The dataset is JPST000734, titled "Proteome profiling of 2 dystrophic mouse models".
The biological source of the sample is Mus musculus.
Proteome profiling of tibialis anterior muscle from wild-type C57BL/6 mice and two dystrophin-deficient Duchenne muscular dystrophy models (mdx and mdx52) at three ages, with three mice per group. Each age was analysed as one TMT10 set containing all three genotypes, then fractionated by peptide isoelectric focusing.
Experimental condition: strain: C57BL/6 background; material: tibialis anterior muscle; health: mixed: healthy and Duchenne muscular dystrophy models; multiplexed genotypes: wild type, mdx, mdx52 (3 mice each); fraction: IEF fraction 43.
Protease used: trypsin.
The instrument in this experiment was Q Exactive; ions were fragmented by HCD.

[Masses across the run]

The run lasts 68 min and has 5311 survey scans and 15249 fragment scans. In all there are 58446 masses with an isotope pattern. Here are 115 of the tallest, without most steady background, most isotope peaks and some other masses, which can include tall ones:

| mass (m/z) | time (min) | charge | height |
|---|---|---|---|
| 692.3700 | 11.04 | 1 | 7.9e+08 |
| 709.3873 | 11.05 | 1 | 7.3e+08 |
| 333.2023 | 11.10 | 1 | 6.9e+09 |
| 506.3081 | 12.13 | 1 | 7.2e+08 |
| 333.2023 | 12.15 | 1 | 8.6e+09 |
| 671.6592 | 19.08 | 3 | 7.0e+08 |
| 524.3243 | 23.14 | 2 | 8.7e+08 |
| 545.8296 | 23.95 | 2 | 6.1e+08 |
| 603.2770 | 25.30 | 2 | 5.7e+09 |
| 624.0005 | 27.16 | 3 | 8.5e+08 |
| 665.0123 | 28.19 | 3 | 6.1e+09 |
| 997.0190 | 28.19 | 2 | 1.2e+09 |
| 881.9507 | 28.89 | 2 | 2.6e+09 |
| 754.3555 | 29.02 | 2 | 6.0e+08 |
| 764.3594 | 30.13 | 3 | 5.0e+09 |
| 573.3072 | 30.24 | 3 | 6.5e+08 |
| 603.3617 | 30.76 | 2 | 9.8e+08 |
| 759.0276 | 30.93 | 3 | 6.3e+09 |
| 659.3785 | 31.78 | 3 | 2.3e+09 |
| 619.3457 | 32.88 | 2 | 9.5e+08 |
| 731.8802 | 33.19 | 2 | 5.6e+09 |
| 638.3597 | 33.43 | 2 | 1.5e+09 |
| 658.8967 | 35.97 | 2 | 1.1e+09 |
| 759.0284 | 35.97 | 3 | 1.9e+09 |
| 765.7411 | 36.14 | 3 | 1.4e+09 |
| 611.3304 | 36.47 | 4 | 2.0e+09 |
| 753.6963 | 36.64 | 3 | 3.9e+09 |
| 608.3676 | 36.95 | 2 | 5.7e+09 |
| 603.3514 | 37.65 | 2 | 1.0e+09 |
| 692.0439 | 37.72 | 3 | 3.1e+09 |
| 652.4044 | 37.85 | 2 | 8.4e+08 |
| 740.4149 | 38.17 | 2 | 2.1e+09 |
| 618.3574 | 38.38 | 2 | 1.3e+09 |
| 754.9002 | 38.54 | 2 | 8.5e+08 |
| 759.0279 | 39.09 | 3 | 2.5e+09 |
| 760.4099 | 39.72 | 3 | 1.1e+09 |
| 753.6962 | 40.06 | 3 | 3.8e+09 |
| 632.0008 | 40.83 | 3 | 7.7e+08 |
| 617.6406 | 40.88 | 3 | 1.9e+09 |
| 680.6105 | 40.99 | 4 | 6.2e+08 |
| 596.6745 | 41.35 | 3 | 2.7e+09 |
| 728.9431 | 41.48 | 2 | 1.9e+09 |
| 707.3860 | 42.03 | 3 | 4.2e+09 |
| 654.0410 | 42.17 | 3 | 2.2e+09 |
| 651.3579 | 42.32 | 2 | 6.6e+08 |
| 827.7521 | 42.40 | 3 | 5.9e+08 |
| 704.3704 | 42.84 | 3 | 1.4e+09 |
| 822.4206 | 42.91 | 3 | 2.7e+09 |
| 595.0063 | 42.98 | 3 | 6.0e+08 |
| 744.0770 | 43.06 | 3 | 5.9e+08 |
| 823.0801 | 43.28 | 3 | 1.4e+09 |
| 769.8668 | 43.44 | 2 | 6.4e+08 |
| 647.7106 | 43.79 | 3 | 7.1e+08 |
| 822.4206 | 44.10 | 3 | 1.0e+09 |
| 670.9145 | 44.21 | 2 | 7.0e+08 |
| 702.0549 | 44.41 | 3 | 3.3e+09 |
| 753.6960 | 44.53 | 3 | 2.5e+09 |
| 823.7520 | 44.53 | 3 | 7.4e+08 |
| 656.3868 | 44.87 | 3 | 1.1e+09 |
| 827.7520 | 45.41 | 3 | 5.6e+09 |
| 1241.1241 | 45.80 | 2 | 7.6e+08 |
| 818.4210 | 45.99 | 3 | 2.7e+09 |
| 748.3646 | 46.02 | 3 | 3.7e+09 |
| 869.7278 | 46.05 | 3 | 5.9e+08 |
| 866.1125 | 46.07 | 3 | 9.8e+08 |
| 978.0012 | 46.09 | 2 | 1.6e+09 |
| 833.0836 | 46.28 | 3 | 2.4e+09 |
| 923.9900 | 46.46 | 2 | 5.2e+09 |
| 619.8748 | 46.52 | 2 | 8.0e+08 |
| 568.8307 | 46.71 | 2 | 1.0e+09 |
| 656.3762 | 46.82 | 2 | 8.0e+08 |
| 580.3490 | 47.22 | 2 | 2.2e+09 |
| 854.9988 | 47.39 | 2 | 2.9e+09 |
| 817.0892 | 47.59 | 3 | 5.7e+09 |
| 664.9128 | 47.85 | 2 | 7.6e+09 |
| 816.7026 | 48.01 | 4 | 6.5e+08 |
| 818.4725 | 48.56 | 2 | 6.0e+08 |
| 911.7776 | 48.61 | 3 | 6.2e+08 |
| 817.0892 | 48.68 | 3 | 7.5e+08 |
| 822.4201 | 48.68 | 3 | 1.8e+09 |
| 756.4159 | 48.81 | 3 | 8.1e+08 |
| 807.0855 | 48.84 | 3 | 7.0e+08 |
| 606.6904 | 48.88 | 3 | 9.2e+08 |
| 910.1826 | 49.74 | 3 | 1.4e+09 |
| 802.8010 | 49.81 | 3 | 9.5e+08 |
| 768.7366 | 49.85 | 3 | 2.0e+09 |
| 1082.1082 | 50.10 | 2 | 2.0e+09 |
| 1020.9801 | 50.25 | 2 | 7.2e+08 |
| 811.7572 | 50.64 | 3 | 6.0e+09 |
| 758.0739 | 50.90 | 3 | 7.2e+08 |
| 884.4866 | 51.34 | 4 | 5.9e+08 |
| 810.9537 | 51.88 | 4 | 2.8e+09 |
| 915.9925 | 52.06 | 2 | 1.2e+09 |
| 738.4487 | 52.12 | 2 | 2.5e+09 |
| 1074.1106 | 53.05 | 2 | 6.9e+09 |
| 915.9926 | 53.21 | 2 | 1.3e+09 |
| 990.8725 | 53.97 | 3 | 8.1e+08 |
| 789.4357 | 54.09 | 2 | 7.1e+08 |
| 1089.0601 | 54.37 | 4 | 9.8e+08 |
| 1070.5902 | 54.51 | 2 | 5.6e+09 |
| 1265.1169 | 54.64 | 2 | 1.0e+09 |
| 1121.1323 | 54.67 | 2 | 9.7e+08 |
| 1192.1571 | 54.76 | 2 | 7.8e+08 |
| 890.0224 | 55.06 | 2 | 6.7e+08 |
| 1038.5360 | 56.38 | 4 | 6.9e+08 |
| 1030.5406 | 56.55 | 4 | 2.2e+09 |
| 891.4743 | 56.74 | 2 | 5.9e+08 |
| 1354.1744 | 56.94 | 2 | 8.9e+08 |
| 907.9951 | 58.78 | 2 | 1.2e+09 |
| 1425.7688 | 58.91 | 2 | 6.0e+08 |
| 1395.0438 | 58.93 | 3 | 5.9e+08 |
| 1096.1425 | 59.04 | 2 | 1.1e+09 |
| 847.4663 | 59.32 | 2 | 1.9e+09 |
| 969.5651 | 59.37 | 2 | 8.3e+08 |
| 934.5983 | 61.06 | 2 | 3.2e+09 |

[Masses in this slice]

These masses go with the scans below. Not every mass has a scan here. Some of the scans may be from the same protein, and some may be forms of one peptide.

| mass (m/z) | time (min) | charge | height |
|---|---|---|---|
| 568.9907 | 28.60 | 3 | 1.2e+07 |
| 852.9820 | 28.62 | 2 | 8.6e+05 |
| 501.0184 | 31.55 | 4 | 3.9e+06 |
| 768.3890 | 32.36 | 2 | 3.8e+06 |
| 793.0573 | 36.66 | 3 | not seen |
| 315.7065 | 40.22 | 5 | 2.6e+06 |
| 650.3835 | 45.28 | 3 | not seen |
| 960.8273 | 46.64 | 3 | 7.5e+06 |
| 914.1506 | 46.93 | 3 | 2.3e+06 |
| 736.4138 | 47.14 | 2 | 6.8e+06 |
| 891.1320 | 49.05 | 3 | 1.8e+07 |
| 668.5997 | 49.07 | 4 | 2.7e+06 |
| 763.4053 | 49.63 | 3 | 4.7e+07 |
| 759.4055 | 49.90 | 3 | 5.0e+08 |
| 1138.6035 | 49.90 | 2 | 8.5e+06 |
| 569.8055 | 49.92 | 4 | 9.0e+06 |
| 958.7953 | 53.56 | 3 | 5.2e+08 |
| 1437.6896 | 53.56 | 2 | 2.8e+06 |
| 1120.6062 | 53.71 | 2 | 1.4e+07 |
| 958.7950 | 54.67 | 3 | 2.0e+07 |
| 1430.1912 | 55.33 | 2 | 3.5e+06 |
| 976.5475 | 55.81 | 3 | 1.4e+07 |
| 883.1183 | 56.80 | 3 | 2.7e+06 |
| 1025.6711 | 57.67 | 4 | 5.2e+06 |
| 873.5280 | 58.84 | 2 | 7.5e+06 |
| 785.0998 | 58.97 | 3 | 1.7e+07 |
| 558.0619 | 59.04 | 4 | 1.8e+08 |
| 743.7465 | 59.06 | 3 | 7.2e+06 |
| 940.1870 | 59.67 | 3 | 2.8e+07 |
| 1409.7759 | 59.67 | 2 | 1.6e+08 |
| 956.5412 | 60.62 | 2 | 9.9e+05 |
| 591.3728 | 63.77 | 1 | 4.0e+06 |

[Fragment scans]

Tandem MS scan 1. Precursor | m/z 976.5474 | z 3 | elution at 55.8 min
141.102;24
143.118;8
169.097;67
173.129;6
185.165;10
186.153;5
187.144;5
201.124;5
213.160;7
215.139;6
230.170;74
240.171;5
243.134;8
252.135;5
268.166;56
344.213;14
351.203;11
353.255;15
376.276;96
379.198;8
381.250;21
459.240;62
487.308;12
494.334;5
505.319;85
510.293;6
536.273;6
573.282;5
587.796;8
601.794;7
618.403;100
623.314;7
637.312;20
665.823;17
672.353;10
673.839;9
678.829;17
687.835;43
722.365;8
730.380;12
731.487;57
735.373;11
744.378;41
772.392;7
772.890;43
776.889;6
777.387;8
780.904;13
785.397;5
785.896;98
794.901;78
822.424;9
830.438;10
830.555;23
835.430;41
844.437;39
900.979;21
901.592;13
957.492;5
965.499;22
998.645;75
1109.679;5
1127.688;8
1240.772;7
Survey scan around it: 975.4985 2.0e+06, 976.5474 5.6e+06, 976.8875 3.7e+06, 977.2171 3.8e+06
Peptide matches:
1) [TMT6plex]-NDGGVRENMATLTVLEPAVIIEK[TMT6plex], 99%
Explained peaks: 618.403: y3; 785.896: b13-H2O^2+; 376.276: y1; 505.319: y2; 794.901: b13^2+; 998.645: y7; 230.170: intact tag; 169.097: internal PA; 459.240: b2; 731.487: y4; 268.166: internal PAV; 687.835: b11^2+; 835.430: b14-H2O^2+; 744.378: b12^2+; 844.437: b14^2+; 141.102: internal PA-CO; 830.555: y5; 965.499: b16^2+; 381.250: internal PAVI; 900.979: b15^2+; 637.312: b10^2+; 678.829: b11-H2O^2+; 344.213: b1; 901.592: y6; 487.308: y2-H2O; 735.373: b12-H2O^2+; 672.353: b5; 185.165: internal VL-CO; 1127.688: y8; 243.134: internal LE; 213.160: internal VL; 1240.772: y9; 601.794: b9^2+; 173.129: internal TV-CO; 215.139: internal TL; 536.273: b8^2+; 494.334: internal PAVII; 201.124: internal TV; 187.144: internal TL-CO; 573.282: b4; 1109.679: y8-H2O; 957.492: b7

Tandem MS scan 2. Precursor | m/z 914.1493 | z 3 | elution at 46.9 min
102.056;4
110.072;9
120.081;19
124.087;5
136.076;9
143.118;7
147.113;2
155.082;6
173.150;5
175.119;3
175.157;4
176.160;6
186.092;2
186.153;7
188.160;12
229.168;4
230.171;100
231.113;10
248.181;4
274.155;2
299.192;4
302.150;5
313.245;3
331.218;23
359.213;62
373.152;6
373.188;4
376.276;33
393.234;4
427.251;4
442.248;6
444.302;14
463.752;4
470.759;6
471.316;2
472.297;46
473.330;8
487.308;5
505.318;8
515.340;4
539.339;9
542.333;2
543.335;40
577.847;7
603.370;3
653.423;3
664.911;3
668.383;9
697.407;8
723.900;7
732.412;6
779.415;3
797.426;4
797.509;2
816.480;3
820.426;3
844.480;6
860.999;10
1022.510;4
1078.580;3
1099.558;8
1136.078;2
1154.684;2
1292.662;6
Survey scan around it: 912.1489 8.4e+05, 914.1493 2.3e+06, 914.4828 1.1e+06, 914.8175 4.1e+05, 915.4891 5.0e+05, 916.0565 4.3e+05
Peptide matches:
1) [TMT6plex]-EIAPGFAYSEYEK[TMT6plex]EYEK[TMT6plex], 99%
Explained peaks: 230.171: intact tag; 359.213: b1; 472.297: b2; 543.335: b3; 376.276: y1; 331.218: a1; 120.081: immonium F; 444.302: a2; 668.383: y3; 136.076: immonium Y; 1099.558: y14^2+; 505.318: y2; 697.407: b5; 723.900: y7^2+; 577.847: y5^2+; 844.480: b6; 155.082: internal PG; 302.150: internal PGF; 487.308: y2-H2O; 797.426: y4; 515.340: a3; 373.188: internal APGF; 102.056: immonium E; 1078.580: b8; 816.480: a6; 779.415: y4-H2O; 1154.684: y5

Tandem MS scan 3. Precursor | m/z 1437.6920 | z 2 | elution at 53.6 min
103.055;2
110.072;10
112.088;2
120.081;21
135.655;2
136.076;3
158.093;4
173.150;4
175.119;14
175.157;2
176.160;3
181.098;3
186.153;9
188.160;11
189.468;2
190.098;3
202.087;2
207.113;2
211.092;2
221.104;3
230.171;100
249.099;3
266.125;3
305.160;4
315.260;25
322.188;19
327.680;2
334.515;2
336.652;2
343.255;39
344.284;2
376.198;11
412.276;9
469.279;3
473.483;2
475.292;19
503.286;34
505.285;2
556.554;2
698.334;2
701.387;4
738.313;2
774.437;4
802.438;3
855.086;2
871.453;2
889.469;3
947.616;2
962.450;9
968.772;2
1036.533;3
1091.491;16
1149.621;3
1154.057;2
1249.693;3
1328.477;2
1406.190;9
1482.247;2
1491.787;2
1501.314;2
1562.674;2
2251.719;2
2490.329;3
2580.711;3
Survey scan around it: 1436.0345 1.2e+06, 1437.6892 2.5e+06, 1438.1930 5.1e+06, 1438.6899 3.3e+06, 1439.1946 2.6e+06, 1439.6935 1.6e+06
Peptide matches:
1) [TMT6plex]-LC[Carbamidomethyl]PTTSFLVENLDEHQM[Oxidation]YEFR, 99%
Explained peaks: 230.171: intact tag; 343.255: b1; 503.286: b2; 315.260: a1; 120.081: immonium F; 475.292: a2; 322.188: y2; 1091.491: y8-CH4SO; 175.119: y1; 110.072: immonium H; 962.450: y7-CH4SO; 701.387: b4; 305.160: y2-NH3; 774.437: a5; 158.093: y1-NH3; 889.469: b6; 266.125: internal HQ; 136.076: immonium Y; 802.438: b5; 1149.621: b8; 1036.533: b7; 112.088: immonium R-NH3; 1491.787: b11; 871.453: b6-H2O

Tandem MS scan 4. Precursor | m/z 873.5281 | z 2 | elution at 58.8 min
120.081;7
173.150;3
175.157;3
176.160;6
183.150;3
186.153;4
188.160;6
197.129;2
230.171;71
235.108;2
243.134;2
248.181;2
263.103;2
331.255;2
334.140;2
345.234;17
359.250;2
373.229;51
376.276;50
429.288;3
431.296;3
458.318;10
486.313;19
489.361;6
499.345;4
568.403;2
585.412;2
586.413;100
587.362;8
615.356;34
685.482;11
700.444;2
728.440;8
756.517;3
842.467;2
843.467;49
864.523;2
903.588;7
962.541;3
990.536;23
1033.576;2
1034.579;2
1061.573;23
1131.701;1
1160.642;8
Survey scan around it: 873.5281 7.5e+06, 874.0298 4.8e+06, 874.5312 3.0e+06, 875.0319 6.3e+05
Peptide matches:
1) [TMT6plex]-E[Methyl]IELDFAVPLK[TMT6plex], 90%
Explained peaks: 586.413: y3; 230.171: intact tag; 373.229: b1; 376.276: y1; 843.467: b5; 615.356: b3; 990.536: b6; 1061.573: b7; 486.313: b2; 345.234: a1; 685.482: y4; 458.318: a2; 728.440: b4; 1160.642: b8; 587.362: a3; 903.588: y6; 120.081: immonium F; 489.361: y2; 962.541: a6; 756.517: y5; 568.403: y3-H2O; 243.134: internal IE; 334.140: internal DFA; 1034.579: a7 isotope; 235.108: internal DF-CO; 359.250: y1-NH3; 263.103: internal DF; 700.444: a4; 864.523: p-H2O^2+; 197.129: internal VP; 1033.576: a7; 1131.701: y8

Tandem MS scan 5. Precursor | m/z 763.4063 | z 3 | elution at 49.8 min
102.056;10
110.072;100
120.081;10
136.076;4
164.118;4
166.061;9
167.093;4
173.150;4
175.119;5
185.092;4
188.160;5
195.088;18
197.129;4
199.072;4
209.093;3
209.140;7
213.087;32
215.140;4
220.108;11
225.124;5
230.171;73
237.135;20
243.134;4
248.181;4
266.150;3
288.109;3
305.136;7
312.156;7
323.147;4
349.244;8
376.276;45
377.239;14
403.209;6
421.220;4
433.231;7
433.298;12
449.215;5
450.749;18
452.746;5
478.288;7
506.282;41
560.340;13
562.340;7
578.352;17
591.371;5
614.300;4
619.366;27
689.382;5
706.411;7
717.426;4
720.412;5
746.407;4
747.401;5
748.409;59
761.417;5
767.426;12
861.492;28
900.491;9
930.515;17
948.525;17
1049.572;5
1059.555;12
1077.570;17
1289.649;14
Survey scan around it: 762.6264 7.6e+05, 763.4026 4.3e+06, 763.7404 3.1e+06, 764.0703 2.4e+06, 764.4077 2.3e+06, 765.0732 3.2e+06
Peptide matches:
1) [TMT6plex]-FEIELSEPDVHGQW[Oxidation]K[TMT6plex], 90%
Explained peaks: 110.072: immonium H; 230.171: intact tag; 748.409: b4; 376.276: y1; 506.282: b2; 213.087: internal PD; 861.492: b5; 619.366: b3; 237.135: internal VH; 195.088: internal HG; 450.749: y5^2+; 578.352: y2; 1077.570: b7; 930.515: b6-H2O; 948.525: b6; 1289.649: b9; 377.239: b1; 560.340: y2-H2O; 1059.555: b7-H2O; 102.056: immonium E; 120.081: immonium F; 900.491: y5; 349.244: a1; 312.156: internal PDV; 706.411: y3; 209.140: internal VH-CO; 478.288: a2; 689.382: y3-NH3; 1049.572: a7; 720.412: a4; 591.371: a3; 449.215: internal PDVH; 225.124: internal EI-H2O; 185.092: internal PD-CO; 746.407: y4-NH3; 243.134: internal EI; 323.147: internal HGQ; 167.093: internal HG-CO; 215.140: internal EI-CO

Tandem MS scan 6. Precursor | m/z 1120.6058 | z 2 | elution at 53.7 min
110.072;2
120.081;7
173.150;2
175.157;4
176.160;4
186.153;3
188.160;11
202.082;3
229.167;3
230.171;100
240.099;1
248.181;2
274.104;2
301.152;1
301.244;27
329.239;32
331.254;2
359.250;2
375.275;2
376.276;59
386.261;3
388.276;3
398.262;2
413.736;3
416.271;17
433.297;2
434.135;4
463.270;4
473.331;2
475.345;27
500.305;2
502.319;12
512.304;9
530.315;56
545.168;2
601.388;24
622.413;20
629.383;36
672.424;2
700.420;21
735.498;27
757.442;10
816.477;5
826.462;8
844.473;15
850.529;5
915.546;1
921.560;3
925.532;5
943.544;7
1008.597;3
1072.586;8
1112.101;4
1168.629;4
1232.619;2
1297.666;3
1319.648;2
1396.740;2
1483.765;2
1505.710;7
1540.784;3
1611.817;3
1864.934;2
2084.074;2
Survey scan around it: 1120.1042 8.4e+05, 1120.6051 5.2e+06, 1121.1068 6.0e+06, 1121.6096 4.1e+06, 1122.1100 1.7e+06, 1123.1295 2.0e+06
Peptide matches:
1) [TMT6plex]-VSNVAGSVEC[Carbamidomethyl]SADLFVK[TMT6plex], 99%
Explained peaks: 230.171: intact tag; 376.276: y1; 530.315: b3; 629.383: b4; 329.239: b1; 735.498: y4; 301.244: a1; 475.345: y2; 601.388: a4; 700.420: b5; 622.413: y3; 416.271: b2; 844.473: b7; 502.319: a3; 757.442: b6; 512.304: b3-H2O; 1072.586: b9; 826.462: b7-H2O; 943.544: b8; 120.081: immonium F; 1505.710: b13; 925.532: b8-H2O; 816.477: a7; 850.529: y5; 1168.629: y8; 434.135: internal C[Carbamidomethyl]SAD; 1112.101: p-NH3^2+; 1008.597: y7; 1611.817: y13; 1540.784: y12; 202.082: internal SN; 1297.666: y9; 388.276: a2; 921.560: y6; 1232.619: b10; 1319.648: b11; 398.262: b2-H2O; 274.104: internal SAD; 1396.740: y10; 359.250: y1-NH3; 1483.765: y11; 672.424: a5; 1864.934: b16; 301.152: internal SNV; 915.546: a8

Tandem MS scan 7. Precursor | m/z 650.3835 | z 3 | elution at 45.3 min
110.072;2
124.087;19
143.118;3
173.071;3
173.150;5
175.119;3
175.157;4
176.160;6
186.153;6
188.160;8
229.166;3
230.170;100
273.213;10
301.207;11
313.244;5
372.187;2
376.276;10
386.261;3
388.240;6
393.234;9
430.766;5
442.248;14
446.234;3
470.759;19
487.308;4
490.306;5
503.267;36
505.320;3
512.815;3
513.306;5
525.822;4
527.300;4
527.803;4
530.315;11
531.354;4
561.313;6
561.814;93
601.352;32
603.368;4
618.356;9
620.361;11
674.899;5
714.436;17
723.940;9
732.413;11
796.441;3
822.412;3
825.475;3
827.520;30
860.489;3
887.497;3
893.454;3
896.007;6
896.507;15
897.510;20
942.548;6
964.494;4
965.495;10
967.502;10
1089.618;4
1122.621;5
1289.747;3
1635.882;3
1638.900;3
Peptide matches:
1) [TMT6plex]-ASDK[TMT6plex]FDIIAD[Dehydrated]GK[TMT6plex], 90%
Explained peaks: 230.170: intact tag; 561.814: b6^2+; 503.267: b3; 601.352: y4; 827.520: y6; 714.436: y5; 301.207: b1; 530.315: y3; 620.361: internal DK[TMT6plex]F; 376.276: y1; 273.213: a1; 723.940: y9^2+; 618.356: b7^2+; 942.548: y7; 388.240: b2; 674.899: b8^2+; 1122.621: b6; 430.766: b4^2+; 1089.618: y8

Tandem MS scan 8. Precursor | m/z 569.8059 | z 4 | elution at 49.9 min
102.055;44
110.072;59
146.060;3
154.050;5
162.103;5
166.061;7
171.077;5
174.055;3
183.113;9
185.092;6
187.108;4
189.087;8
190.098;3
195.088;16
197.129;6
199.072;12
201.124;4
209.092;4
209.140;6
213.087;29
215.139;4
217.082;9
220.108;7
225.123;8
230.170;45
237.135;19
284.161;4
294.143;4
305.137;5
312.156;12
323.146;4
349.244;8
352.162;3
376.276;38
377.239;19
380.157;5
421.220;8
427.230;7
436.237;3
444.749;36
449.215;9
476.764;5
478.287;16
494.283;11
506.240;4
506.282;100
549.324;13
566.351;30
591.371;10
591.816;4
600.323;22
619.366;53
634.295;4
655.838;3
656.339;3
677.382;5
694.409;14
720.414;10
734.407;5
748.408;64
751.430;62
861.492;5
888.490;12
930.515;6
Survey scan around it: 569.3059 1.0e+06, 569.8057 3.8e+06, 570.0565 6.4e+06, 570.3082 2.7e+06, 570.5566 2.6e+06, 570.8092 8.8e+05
Relative to scan 5, this peptide measures about 12.00 Da lighter. Shared peaks include scan 5's b1, b2, b3, b4, b5 and y1. Shifted by that mass, divided by the ion's charge: that scan's y2 to 566.351, y3 to 694.409, y5 to 888.490, y5^2+ to 444.749.
Peptide matches:
1) [TMT6plex]-FEIELSEPDVHGQW[Trp->Kynurenin]K[TMT6plex], 90%
Explained peaks: 506.282: b2; 748.408: b4; 751.430: y4; 110.072: immonium H; 619.366: b3; 230.170: intact tag; 102.055: immonium E; 376.276: y1; 444.749: y5^2+; 566.351: y2; 213.087: internal PD; 600.323: y8^2+; 377.239: b1; 237.135: internal VH; 478.287: a2; 195.088: internal HG; 694.409: y3; 549.324: y2-NH3; 312.156: internal PDV; 888.490: y5; 199.072: internal SE-H2O; 494.283: y6^2+; 591.371: a3; 720.414: a4; 449.215: internal PDVH; 217.082: internal SE; 183.113: internal LS-H2O; 189.087: internal SE-CO; 349.244: a1; 930.515: b6-H2O; 185.092: internal PD-CO; 209.140: internal VH-CO; 861.492: b5; 677.382: y3-NH3; 734.407: y4-NH3; 634.295: internal PDVHGQ; 323.146: internal HGQ; 201.124: internal LS; 506.240: internal PDVHG; 352.162: internal DVH; 656.339: y9-H2O^2+ isotope; 436.237: y5-NH3^2+; 655.838: y9-H2O^2+

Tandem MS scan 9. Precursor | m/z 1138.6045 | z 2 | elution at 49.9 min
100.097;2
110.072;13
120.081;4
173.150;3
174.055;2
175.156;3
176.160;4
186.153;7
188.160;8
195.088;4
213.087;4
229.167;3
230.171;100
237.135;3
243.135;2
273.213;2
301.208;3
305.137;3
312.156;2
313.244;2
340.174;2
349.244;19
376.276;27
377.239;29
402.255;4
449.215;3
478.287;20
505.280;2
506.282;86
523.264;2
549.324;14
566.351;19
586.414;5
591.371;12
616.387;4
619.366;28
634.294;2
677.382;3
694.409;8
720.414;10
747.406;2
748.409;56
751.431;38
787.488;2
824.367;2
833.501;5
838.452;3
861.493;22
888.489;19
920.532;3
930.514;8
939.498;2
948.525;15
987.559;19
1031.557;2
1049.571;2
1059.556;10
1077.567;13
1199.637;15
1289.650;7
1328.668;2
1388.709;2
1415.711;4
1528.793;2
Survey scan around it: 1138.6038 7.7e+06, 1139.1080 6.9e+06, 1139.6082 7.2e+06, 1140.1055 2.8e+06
The same neutral mass as scan 8, at another charge and at about the same time. The peaks in common include that scan's b3, b4, b5, y1, y2, y3, y4 and y5.
Peptide matches:
1) [TMT6plex]-FEIELSEPDVHGQW[Trp->Kynurenin]K[TMT6plex], 90%
Explained peaks: 230.171: intact tag; 506.282: b2; 748.409: b4; 751.431: y4; 377.239: b1; 619.366: b3; 376.276: y1; 861.493: b5; 478.287: a2; 349.244: a1; 987.559: y6; 888.489: y5; 566.351: y2; 948.525: b6; 1199.637: y8; 549.324: y2-NH3; 110.072: immonium H; 1077.567: b7; 591.371: a3; 720.414: a4; 1059.556: b7-H2O; 694.409: y3; 930.514: b6-H2O; 1289.650: b9; 833.501: a5; 213.087: internal PD; 1415.711: y10; 120.081: immonium F; 195.088: internal HG; 677.382: y3-NH3; 237.135: internal VH; 449.215: internal PDVH; 920.532: a6; 1049.571: a7; 1528.793: y11; 634.294: internal PDVHGQ; 1388.709: b10; 312.156: internal PDV; 243.135: internal EI

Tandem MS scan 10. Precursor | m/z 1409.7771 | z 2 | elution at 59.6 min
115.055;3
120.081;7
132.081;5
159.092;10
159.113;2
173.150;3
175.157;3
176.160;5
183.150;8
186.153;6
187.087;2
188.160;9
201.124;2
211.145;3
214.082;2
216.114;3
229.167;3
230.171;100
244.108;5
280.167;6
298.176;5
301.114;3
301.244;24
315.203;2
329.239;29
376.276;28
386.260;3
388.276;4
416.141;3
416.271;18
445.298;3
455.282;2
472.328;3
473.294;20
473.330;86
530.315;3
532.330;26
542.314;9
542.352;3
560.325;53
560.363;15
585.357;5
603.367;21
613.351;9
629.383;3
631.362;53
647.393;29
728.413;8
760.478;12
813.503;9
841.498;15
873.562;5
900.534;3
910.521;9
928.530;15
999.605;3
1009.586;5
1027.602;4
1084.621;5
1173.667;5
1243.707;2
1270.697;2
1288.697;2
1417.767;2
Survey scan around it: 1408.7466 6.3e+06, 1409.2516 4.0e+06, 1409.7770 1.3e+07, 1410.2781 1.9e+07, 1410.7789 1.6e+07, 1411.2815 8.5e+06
Peptide matches:
1) [TMT6plex]-VSGSAPISVGWFLDGNEIISSPK[TMT6plex], 99%
Explained peaks: 230.171: intact tag; 473.330: y2; 631.362: b5; 560.325: b4; 329.239: b1; 647.393: y4; 376.276: y1; 532.330: a4; 301.244: a1; 603.367: a5; 473.294: b3; 416.271: b2; 841.498: b7; 928.530: b8; 560.363: y3; 760.478: y5; 159.092: immonium W; 613.351: b5-H2O; 542.314: b4-H2O; 910.521: b8-H2O; 813.503: a7; 183.150: internal PI-CO; 728.413: b6; 120.081: immonium F; 280.167: internal PIS-H2O; 298.176: internal PIS; 1084.621: b10; 1009.586: b9-H2O; 244.108: internal GW; 1173.667: y9; 873.562: y6; 1027.602: b9; 388.276: a2; 542.352: y3-H2O; 301.114: internal GNE; 416.141: internal DGNE; 900.534: a8; 211.145: internal PI; 216.114: internal GW-CO; 999.605: a9; 629.383: y4-H2O; 445.298: a3; 201.124: internal IS; 1270.697: b11; 1288.697: y10; 1417.767: b12; 455.282: b3-H2O

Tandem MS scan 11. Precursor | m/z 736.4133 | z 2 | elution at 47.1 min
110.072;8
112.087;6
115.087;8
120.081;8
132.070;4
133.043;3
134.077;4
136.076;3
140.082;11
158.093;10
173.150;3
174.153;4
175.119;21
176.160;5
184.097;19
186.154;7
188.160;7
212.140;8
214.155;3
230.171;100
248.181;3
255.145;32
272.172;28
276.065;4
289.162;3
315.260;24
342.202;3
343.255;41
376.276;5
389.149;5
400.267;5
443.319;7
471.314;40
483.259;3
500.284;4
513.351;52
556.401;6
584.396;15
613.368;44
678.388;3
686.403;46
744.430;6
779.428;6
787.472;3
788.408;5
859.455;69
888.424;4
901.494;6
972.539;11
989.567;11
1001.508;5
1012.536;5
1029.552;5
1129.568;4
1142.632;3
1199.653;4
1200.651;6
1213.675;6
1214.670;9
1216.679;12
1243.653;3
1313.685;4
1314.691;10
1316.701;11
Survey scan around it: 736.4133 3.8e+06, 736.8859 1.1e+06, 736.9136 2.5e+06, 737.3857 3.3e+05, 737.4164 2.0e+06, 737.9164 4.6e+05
Peptide matches:
1) [TMT6plex]-LQIC[Carbamidomethyl]DIK[Succinyl]PR, 90%
Explained peaks: 230.171: intact tag; 859.455: b5; 613.368: y4; 343.255: b1; 471.314: b2; 255.145: y2-NH3; 272.172: y2; 315.260: a1; 175.119: y1; 584.396: b3; 972.539: b6; 158.093: y1-NH3; 443.319: a2; 744.430: b4; 112.087: immonium R-NH3; 1200.651: b7; 556.401: a3; 389.149: internal IC[Carbamidomethyl]D; 1001.508: y7; 1129.568: y8; 888.424: y6; 276.065: internal C[Carbamidomethyl]D; 500.284: y3; 342.202: internal IK[Succinyl]; 483.259: y3-NH3; 133.043: immonium C(cam)

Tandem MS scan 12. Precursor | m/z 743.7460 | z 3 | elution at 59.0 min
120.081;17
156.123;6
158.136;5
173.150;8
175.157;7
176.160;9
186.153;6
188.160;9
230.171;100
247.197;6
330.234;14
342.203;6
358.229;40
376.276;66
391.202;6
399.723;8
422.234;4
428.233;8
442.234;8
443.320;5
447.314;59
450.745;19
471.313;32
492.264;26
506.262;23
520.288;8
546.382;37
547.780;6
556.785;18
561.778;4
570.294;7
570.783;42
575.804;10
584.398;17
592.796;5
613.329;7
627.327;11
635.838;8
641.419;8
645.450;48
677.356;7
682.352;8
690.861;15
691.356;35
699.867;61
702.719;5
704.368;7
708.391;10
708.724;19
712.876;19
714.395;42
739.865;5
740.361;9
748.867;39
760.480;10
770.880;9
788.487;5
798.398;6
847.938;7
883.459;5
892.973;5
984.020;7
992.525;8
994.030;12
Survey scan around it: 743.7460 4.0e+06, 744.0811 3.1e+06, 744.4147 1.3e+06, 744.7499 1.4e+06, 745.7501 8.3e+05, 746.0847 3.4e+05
Peptide matches:
1) [TMT6plex]-QLITFTQELQDVVAK[TMT6plex], carrying a calcium ion in place of two protons (+37.947 Da) at an undetermined site, 90%
Explained peaks: 230.171: intact tag; 376.276: y1; 447.314: y2; 645.450: y4; 358.229: b1; 546.382: y3; 471.313: b2; 120.081: immonium F; 584.398: b3; 330.234: a1; 575.804: y8-H2O^2+; 520.288: y7^2+; 391.202: y5-NH3^2+; 443.320: a2

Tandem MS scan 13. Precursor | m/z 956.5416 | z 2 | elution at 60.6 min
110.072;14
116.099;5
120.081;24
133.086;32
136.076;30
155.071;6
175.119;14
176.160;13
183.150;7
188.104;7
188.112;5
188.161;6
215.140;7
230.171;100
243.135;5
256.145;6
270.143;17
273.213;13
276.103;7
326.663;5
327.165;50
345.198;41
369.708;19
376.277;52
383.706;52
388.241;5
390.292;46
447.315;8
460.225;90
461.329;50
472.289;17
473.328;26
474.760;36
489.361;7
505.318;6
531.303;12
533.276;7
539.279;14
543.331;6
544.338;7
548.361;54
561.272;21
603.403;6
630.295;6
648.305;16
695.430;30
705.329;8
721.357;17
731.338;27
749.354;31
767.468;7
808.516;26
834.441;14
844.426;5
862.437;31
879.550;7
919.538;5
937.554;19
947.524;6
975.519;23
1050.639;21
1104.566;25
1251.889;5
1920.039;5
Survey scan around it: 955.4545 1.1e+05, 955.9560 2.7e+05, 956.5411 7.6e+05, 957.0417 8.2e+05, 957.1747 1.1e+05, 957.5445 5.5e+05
Peptide matches: no reliable match

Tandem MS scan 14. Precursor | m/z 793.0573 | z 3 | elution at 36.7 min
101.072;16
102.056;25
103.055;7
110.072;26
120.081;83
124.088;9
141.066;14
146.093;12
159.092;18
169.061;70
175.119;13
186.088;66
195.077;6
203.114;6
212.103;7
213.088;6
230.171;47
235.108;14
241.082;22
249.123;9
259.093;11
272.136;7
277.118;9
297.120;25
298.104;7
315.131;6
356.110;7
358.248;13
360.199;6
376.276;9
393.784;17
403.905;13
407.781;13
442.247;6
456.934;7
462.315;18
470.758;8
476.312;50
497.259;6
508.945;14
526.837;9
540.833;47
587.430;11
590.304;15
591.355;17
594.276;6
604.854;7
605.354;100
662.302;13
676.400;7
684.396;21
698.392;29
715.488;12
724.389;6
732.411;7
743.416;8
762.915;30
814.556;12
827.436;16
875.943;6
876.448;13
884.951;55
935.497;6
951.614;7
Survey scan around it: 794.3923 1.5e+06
Peptide matches:
1) [TMT6plex]-K[TMT6plex]QVHEEWEEDFEEGQ, 90%
Explained peaks: 605.354: b6^2+; 120.081: immonium F; 186.088: y2-H2O; 884.951: b10^2+; 476.312: b4^2+; 540.833: b5^2+; 230.171: intact tag; 762.915: b8^2+; 698.392: b7^2+; 110.072: immonium H; 102.056: immonium E; 241.082: internal EE-H2O; 159.092: immonium W; 101.072: immonium Q; 827.436: b9^2+; 358.248: b2^2+; 407.781: b3^2+; 715.488: b2; 814.556: b3; 587.430: b1; 259.093: internal EE; 277.118: internal FE; 249.123: internal FE-CO; 951.614: b4; 315.131: y3-H2O; 875.943: b10-H2O^2+

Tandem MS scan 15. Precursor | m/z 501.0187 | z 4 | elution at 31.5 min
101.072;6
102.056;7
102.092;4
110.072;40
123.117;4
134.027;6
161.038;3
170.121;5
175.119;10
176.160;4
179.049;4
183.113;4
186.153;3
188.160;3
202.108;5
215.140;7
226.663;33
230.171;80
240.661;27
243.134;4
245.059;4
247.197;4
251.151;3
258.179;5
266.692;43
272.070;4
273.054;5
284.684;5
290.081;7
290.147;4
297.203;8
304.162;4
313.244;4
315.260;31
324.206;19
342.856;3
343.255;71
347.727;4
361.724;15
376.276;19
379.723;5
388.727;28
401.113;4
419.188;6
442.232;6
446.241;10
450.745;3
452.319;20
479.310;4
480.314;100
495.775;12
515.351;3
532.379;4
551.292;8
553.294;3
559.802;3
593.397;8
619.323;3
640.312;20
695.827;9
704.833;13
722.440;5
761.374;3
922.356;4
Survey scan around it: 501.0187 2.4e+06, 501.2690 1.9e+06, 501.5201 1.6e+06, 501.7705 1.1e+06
Peptide matches:
1) [TMT6plex]-IHLEC[Carbamidomethyl]Q[Deamidated]VDEDRK[TMT6plex], 99%
Explained peaks: 480.314: b2; 230.171: intact tag; 343.255: b1; 266.692: y2^2+; 110.072: immonium H; 315.260: a1; 388.727: y4^2+; 240.661: b2^2+; 452.319: a2; 640.312: y8^2+; 376.276: y1; 324.206: y3^2+; 361.724: b4^2+; 704.833: y9^2+; 495.775: y6^2+; 446.241: y5^2+; 695.827: y9-H2O^2+; 593.397: b3; 551.292: y7-H2O^2+; 297.203: b3^2+; 290.081: internal EC[Carbamidomethyl]; 215.140: internal LE-CO; 102.056: immonium E; 379.723: y4-H2O^2+; 258.179: y2-NH3^2+; 722.440: b4; 272.070: internal EC[Carbamidomethyl]-H2O; 243.134: internal LE; 532.379: y2; 251.151: internal HL; 515.351: y2-NH3; 761.374: y10^2+

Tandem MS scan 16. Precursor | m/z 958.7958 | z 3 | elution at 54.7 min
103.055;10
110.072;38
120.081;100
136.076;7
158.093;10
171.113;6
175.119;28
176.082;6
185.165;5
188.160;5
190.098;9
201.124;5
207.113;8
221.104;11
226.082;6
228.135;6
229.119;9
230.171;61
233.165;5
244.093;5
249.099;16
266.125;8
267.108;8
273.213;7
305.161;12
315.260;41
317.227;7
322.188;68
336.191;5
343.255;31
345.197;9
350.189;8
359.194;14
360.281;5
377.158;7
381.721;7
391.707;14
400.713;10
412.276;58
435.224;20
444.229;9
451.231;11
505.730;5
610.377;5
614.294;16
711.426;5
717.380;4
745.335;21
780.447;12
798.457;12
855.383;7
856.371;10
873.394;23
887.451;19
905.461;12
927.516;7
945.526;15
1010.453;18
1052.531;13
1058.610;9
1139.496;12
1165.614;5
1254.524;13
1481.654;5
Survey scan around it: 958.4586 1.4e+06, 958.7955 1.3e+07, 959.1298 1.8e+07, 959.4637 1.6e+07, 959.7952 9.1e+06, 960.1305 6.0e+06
The same neutral mass as scan 3, in a different charge state. A modification may sit on another residue here, which would move the fragments between the two sites. Shared peaks include that scan's b1, y1 and y2.
Peptide matches:
1) [TMT6plex]-LC[Carbamidomethyl]P[Oxidation]TTSFLVENLDEHQMYEFR, 75%
Explained peaks: 120.081: immonium F; 322.188: y2; 230.171: intact tag; 315.260: a1; 110.072: immonium H; 343.255: b1; 175.119: y1; 873.394: y6; 745.335: y5; 887.451: b6-H2O; 1010.453: y7; 614.294: y4; 249.099: internal EH-H2O; 1052.531: b7; 1254.524: y9; 1139.496: y8; 905.461: b6; 305.161: y2-NH3; 451.231: y3; 158.093: y1-NH3; 856.371: y6-NH3; 229.119: internal VE; 267.108: internal EH; 266.125: internal HQ; 136.076: immonium Y; 855.383: y13^2+; 226.082: internal EN-H2O; 228.135: internal NL; 244.093: internal EN; 201.124: internal VE-CO; 1165.614: b8; 1481.654: y11; 505.730: y7^2+; 717.380: b4

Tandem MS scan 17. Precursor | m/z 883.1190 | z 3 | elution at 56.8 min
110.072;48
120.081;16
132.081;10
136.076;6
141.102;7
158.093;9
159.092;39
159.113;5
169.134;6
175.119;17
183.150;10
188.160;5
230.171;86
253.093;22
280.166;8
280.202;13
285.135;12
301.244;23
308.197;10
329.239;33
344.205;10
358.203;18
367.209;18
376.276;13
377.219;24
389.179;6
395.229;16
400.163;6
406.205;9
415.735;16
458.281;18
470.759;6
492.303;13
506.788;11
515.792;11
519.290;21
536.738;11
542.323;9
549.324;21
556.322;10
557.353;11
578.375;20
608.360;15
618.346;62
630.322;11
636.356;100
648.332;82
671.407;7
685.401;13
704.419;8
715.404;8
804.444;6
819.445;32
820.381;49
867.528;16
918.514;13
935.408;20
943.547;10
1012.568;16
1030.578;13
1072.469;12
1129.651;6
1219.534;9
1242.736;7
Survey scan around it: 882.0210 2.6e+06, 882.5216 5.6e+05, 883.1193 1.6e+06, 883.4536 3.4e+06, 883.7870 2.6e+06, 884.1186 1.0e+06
Peptide matches:
1) [TMT6plex]-VYGSPPISVLWFHDGN[Deamidated]EISSGR, 99%
Explained peaks: 636.356: b4; 230.171: intact tag; 648.332: y6; 618.346: b4-H2O; 820.381: y8; 110.072: immonium H; 159.092: immonium W; 329.239: b1; 301.244: a1; 253.093: internal HD; 519.290: y5; 549.324: b3; 935.408: y9; 175.119: y1; 395.229: internal SPPI; 1012.568: b8-H2O; 120.081: immonium F; 608.360: a4; 1030.578: b8; 492.303: b2; 285.135: internal FH; 1072.469: y10; 536.738: y10^2+; 630.322: y6-H2O; 308.197: internal PPI; 943.547: b7; 1219.534: y11; 158.093: y1-NH3; 406.205: y4; 715.404: b5-H2O; 1242.736: b10; 136.076: immonium Y; 1129.651: b9; 389.179: y4-NH3; 400.163: internal FHD

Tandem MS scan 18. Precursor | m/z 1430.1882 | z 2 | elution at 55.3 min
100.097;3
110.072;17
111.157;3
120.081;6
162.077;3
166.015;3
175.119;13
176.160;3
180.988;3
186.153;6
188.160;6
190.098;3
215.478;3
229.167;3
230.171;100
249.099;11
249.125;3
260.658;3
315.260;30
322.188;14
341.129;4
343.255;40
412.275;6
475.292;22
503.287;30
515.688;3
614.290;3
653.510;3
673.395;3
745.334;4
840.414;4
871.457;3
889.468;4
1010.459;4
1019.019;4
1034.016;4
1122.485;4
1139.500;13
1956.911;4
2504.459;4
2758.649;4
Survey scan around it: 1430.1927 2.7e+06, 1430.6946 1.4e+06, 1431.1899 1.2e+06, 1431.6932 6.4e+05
Peptide matches:
1) [TMT6plex]-LC[Carbamidomethyl]PTTSFLVENLDEHQMYEFR isolated at M+1, 80%
2) [TMT6plex]-LC[Carbamidomethyl]PTTSFLVEN[Deamidated]LDEHQMYEFR, 10%
Explained peaks (top candidate): 230.171: intact tag; 343.255: b1; 503.287: b2; 315.260: a1; 475.292: a2; 110.072: immonium H; 322.188: y2; 1139.500: y8; 175.119: y1; 120.081: immonium F; 1010.459: y7; 889.468: b6; 745.334: y5; 871.457: b6-H2O; 614.290: y4

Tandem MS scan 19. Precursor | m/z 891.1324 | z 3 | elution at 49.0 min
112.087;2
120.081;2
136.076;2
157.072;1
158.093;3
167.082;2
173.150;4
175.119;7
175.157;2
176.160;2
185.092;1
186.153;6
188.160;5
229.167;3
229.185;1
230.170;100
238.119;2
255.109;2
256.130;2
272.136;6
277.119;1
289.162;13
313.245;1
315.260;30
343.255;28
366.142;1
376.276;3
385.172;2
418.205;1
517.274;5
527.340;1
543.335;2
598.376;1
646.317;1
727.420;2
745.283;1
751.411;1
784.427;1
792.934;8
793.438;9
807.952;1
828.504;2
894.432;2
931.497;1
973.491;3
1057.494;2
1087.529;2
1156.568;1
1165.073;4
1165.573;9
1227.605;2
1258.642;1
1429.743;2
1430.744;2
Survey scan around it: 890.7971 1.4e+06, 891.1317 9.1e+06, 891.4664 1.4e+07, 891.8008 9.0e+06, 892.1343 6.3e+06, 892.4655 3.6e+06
Peptide matches:
1) [TMT6plex]-IPSAEMNDK[TMT6plex]GLYTFEVENR, 99%
Explained peaks: 230.170: intact tag; 315.260: a1; 343.255: b1; 289.162: y2; 793.438: y11^2+ isotope; 1165.573: y18^2+ isotope; 792.934: y11^2+; 175.119: y1; 272.136: y2-NH3; 517.274: y4; 1165.073: y18^2+; 158.093: y1-NH3; 894.432: y7; 727.420: b5; 1087.529: b8; 1227.605: y10; 385.172: internal PSAE; 1057.494: y8; 167.082: internal PS-H2O; 136.076: immonium Y; 112.087: immonium R-NH3; 120.081: immonium F; 238.119: internal PSA-H2O; 256.130: internal PSA; 418.205: y3; 1156.568: y18-NH3^2+; 185.092: internal PS; 598.376: b4; 751.411: b10^2+; 807.952: b11^2+; 527.340: b3; 646.317: y5; 784.427: y11-NH3^2+; 277.119: internal FE; 931.497: b13-NH3^2+

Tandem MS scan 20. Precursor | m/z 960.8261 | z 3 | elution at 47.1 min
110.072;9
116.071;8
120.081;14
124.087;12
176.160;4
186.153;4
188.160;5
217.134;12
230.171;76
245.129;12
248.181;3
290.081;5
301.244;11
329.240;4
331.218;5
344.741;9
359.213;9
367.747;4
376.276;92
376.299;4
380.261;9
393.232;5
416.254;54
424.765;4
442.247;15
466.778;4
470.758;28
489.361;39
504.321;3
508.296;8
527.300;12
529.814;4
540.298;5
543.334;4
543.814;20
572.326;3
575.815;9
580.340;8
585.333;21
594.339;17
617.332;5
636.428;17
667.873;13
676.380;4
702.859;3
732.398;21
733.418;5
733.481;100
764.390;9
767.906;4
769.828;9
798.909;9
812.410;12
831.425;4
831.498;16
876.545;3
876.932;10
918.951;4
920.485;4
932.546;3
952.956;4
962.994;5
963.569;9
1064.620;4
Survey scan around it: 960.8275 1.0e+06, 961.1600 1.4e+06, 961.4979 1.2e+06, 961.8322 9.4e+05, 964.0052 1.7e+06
Peptide matches:
1) [TMT6plex]-EK[TMT6plex]DTM[Oxidation]ATFEC[Carbamidomethyl]ETSE[Methyl]PFIK[TMT6plex], 90%
Explained peaks: 733.481: y4; 376.276: y1; 230.171: intact tag; 416.254: b3^2+; 489.361: y2; 636.428: y3; 831.498: b3; 120.081: immonium F; 245.129: internal PF; 217.134: internal PF-CO; 764.390: b9^2+; 575.815: b6^2+; 359.213: b1; 963.569: y6; 617.332: b7-H2O^2+; 540.298: b5^2+; 331.218: a1; 290.081: internal EC[Carbamidomethyl]; 1064.620: y7; 466.778: b4^2+; 876.545: y5; 932.546: b4

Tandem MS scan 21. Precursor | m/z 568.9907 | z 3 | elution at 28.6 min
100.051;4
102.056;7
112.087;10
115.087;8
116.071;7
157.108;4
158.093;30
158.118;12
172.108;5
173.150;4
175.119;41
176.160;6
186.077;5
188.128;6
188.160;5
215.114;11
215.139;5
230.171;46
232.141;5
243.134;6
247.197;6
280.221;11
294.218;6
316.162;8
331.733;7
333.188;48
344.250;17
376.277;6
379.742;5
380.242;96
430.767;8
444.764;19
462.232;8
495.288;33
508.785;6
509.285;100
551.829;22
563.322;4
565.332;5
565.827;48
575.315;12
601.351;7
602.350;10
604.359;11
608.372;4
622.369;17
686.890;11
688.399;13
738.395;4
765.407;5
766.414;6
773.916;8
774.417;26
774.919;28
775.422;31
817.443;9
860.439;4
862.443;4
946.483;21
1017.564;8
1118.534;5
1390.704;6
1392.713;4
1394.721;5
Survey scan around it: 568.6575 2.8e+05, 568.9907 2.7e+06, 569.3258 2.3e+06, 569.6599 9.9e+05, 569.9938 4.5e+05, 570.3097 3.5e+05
Peptide matches:
1) [TMT6plex]-K[TMT6plex]GDEEIIETGR, 99%
Explained peaks: 509.285: b5^2+; 380.242: b3^2+; 333.188: y3; 565.827: b6^2+; 230.171: intact tag; 175.119: y1; 158.093: y1-NH3; 946.483: y8; 444.764: b4^2+; 622.369: b7^2+; 688.399: y6; 575.315: y5; 686.890: b8^2+; 215.114: y2-NH3; 112.087: immonium R-NH3; 817.443: y7; 462.232: y4; 316.162: y3-NH3; 1017.564: b5; 102.056: immonium E; 294.218: b1^2+; 243.134: internal EI; 1118.534: y10; 215.139: internal EI-CO; 232.141: y2; 157.108: y1-H2O

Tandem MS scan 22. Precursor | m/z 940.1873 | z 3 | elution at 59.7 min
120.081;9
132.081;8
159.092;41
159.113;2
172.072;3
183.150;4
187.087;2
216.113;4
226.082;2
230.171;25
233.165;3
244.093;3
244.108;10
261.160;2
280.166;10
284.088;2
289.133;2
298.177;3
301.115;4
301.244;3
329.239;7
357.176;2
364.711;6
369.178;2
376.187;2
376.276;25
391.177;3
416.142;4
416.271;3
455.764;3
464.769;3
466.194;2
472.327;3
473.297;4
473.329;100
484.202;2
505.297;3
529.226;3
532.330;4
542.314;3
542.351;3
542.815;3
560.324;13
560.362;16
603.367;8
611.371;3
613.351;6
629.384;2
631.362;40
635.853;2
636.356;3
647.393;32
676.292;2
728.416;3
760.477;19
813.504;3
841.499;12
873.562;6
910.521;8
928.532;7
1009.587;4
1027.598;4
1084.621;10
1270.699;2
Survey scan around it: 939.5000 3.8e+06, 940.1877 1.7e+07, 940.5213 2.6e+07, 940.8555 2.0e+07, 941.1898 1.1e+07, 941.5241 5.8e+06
The same neutral mass as scan 10, in a different charge state and at about the same time. The peaks in common include that scan's b10, b11, y1, y2, y3, y4, y5 and y6.
Peptide matches:
1) [TMT6plex]-VSGSAPISVGWFLDGNEIISSPK[TMT6plex], 99%
Explained peaks: 473.329: y2; 159.092: immonium W; 631.362: b5; 647.393: y4; 230.171: intact tag; 376.276: y1; 760.477: y5; 560.362: y3; 560.324: b4; 841.499: b7; 1084.621: b10; 244.108: internal GW; 280.166: internal PIS-H2O; 120.081: immonium F; 910.521: b8-H2O; 603.367: a5; 928.532: b8; 329.239: b1; 613.351: b5-H2O; 873.562: y6; 1027.598: b9; 532.330: a4; 301.115: internal GNE; 1009.587: b9-H2O; 416.142: internal DGNE; 216.113: internal GW-CO; 473.297: b3; 244.093: internal NE; 416.271: b2; 728.416: b6; 301.244: a1; 813.504: a7; 542.351: y3-H2O; 233.165: internal FL-CO; 542.314: b4-H2O; 391.177: internal GWF; 298.177: internal PIS; 172.072: internal GN; 226.082: internal NE-H2O; 376.187: internal FLD; 261.160: internal FL; 629.384: y4-H2O; 357.176: internal NEI; 1270.699: b11

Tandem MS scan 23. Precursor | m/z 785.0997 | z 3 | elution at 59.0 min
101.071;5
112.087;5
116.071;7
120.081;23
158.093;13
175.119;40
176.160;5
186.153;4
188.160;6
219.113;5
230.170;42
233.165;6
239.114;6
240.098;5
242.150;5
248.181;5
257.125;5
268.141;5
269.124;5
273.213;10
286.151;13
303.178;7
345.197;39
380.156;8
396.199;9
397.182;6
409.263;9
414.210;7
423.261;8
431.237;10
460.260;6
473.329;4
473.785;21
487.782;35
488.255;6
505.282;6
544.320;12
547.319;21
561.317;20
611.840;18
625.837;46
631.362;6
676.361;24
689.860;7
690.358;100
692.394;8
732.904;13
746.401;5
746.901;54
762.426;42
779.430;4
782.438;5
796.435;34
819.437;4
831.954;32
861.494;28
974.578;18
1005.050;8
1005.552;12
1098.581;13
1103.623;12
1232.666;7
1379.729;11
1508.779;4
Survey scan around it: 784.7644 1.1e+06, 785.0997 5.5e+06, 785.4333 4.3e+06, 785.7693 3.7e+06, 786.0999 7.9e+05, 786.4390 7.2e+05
Peptide matches:
1) [TMT6plex]-DE[Methyl]K[TMT6plex]EFEELVAFIQQR, 90%
Explained peaks: 690.358: b7^2+; 746.901: b8^2+; 625.837: b6^2+; 230.170: intact tag; 762.426: y6; 175.119: y1; 345.197: b1; 487.782: b4^2+; 796.435: b9^2+; 831.954: b10^2+; 861.494: y7; 120.081: immonium F; 561.317: b5^2+; 974.578: y8; 158.093: y1-NH3; 286.151: y2-NH3; 544.320: y4; 1103.623: y9; 1005.552: y14^2+ isotope; 431.237: y3; 423.261: b3^2+; 1005.050: y14^2+; 414.210: y3-NH3; 303.178: y2; 1232.666: y10; 460.260: a2; 488.255: b2; 242.150: internal IQ; 219.113: internal AF; 112.087: immonium R-NH3; 101.071: immonium Q; 257.125: internal QQ; 1508.779: y12; 779.430: p-NH3^3+

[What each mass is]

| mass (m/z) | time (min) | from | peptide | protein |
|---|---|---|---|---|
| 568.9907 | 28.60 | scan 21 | [TMT6plex]-K[TMT6plex]GDEEIIETGR | Ttn |
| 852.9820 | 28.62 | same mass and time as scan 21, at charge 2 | [TMT6plex]-K[TMT6plex]GDEEIIETGR | Ttn |
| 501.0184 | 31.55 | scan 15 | [TMT6plex]-IHLEC[Carbamidomethyl]Q[Deamidated]VDEDRK[TMT6plex] | Ttn |
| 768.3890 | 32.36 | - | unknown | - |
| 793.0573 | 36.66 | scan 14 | [TMT6plex]-K[TMT6plex]QVHEEWEEDFEEGQ | Ttn |
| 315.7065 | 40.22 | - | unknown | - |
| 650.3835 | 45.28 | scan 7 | [TMT6plex]-ASDK[TMT6plex]FDIIAD[Dehydrated]GK[TMT6plex] | Ttn |
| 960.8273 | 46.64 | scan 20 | [TMT6plex]-EK[TMT6plex]DTM[Oxidation]ATFEC[Carbamidomethyl]ETSE[Methyl]PFIK[TMT6plex] | Ttn |
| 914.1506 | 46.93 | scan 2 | [TMT6plex]-EIAPGFAYSEYEK[TMT6plex]EYEK[TMT6plex] | Ttn |
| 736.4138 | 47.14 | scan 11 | [TMT6plex]-LQIC[Carbamidomethyl]DIK[Succinyl]PR | Ttn |
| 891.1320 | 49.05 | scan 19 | [TMT6plex]-IPSAEMNDK[TMT6plex]GLYTFEVENR | Ttn |
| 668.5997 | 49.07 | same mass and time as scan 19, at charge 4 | [TMT6plex]-IPSAEMNDK[TMT6plex]GLYTFEVENR | Ttn |
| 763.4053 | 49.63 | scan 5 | [TMT6plex]-FEIELSEPDVHGQW[Oxidation]K[TMT6plex] | Ttn |
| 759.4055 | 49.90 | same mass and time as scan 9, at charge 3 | [TMT6plex]-FEIELSEPDVHGQW[Trp->Kynurenin]K[TMT6plex] | Ttn |
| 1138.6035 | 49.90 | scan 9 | [TMT6plex]-FEIELSEPDVHGQW[Trp->Kynurenin]K[TMT6plex] | Ttn |
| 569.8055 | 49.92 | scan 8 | [TMT6plex]-FEIELSEPDVHGQW[Trp->Kynurenin]K[TMT6plex] | Ttn |
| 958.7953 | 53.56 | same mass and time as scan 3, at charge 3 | [TMT6plex]-LC[Carbamidomethyl]PTTSFLVENLDEHQM[Oxidation]YEFR | Ttn |
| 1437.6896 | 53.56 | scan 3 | [TMT6plex]-LC[Carbamidomethyl]PTTSFLVENLDEHQM[Oxidation]YEFR | Ttn |
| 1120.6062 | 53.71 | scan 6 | [TMT6plex]-VSNVAGSVEC[Carbamidomethyl]SADLFVK[TMT6plex] | Ttn |
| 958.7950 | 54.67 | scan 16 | [TMT6plex]-LC[Carbamidomethyl]P[Oxidation]TTSFLVENLDEHQMYEFR (uncertain) | Ttn, if the peptide is right |
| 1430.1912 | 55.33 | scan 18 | [TMT6plex]-LC[Carbamidomethyl]PTTSFLVENLDEHQMYEFR isolated at M+1 (uncertain) | Ttn |
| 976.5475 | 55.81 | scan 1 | [TMT6plex]-NDGGVRENMATLTVLEPAVIIEK[TMT6plex] | Ttn |
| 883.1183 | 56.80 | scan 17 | [TMT6plex]-VYGSPPISVLWFHDGN[Deamidated]EISSGR | Ttn |
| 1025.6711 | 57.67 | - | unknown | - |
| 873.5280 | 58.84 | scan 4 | [TMT6plex]-E[Methyl]IELDFAVPLK[TMT6plex] | Ttn |
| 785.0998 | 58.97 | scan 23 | [TMT6plex]-DE[Methyl]K[TMT6plex]EFEELVAFIQQR | Ttn |
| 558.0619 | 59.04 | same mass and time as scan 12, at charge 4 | [TMT6plex]-QLITFTQELQDVVAK[TMT6plex] with a calcium ion in place of two protons (+37.947 Da); the site is not settled | Ttn |
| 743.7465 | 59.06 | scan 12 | [TMT6plex]-QLITFTQELQDVVAK[TMT6plex] + a calcium ion in place of two protons (+37.947 Da) (site open) | Ttn |
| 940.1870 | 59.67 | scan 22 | [TMT6plex]-VSGSAPISVGWFLDGNEIISSPK[TMT6plex] | Ttn |
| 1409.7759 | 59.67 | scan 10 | [TMT6plex]-VSGSAPISVGWFLDGNEIISSPK[TMT6plex] | Ttn |
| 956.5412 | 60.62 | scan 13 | unknown | - |
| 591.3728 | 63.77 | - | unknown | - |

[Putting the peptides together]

- Scans 1, 2, 3, 4, 5, 6, 7, 8, 9, 10, 11, 12, 14, 15, 17, 18, 19, 20, 21, 22 and 23: 17 peptides of Titin (Ttn, A2ASS6). These scans cover residues 1206-1222, 2178-2210, 4549-4560, 5168-5184, 6575-6597, 7592-7610, 7652-7674, 8593-8614, 9523-9537, 9997-10011, 13272-13282, 13315-13326, 13559-13573, 14286-14296, 14757-14765 and 17137-17157 of its 35213 residues. Scan 16 may belong here too.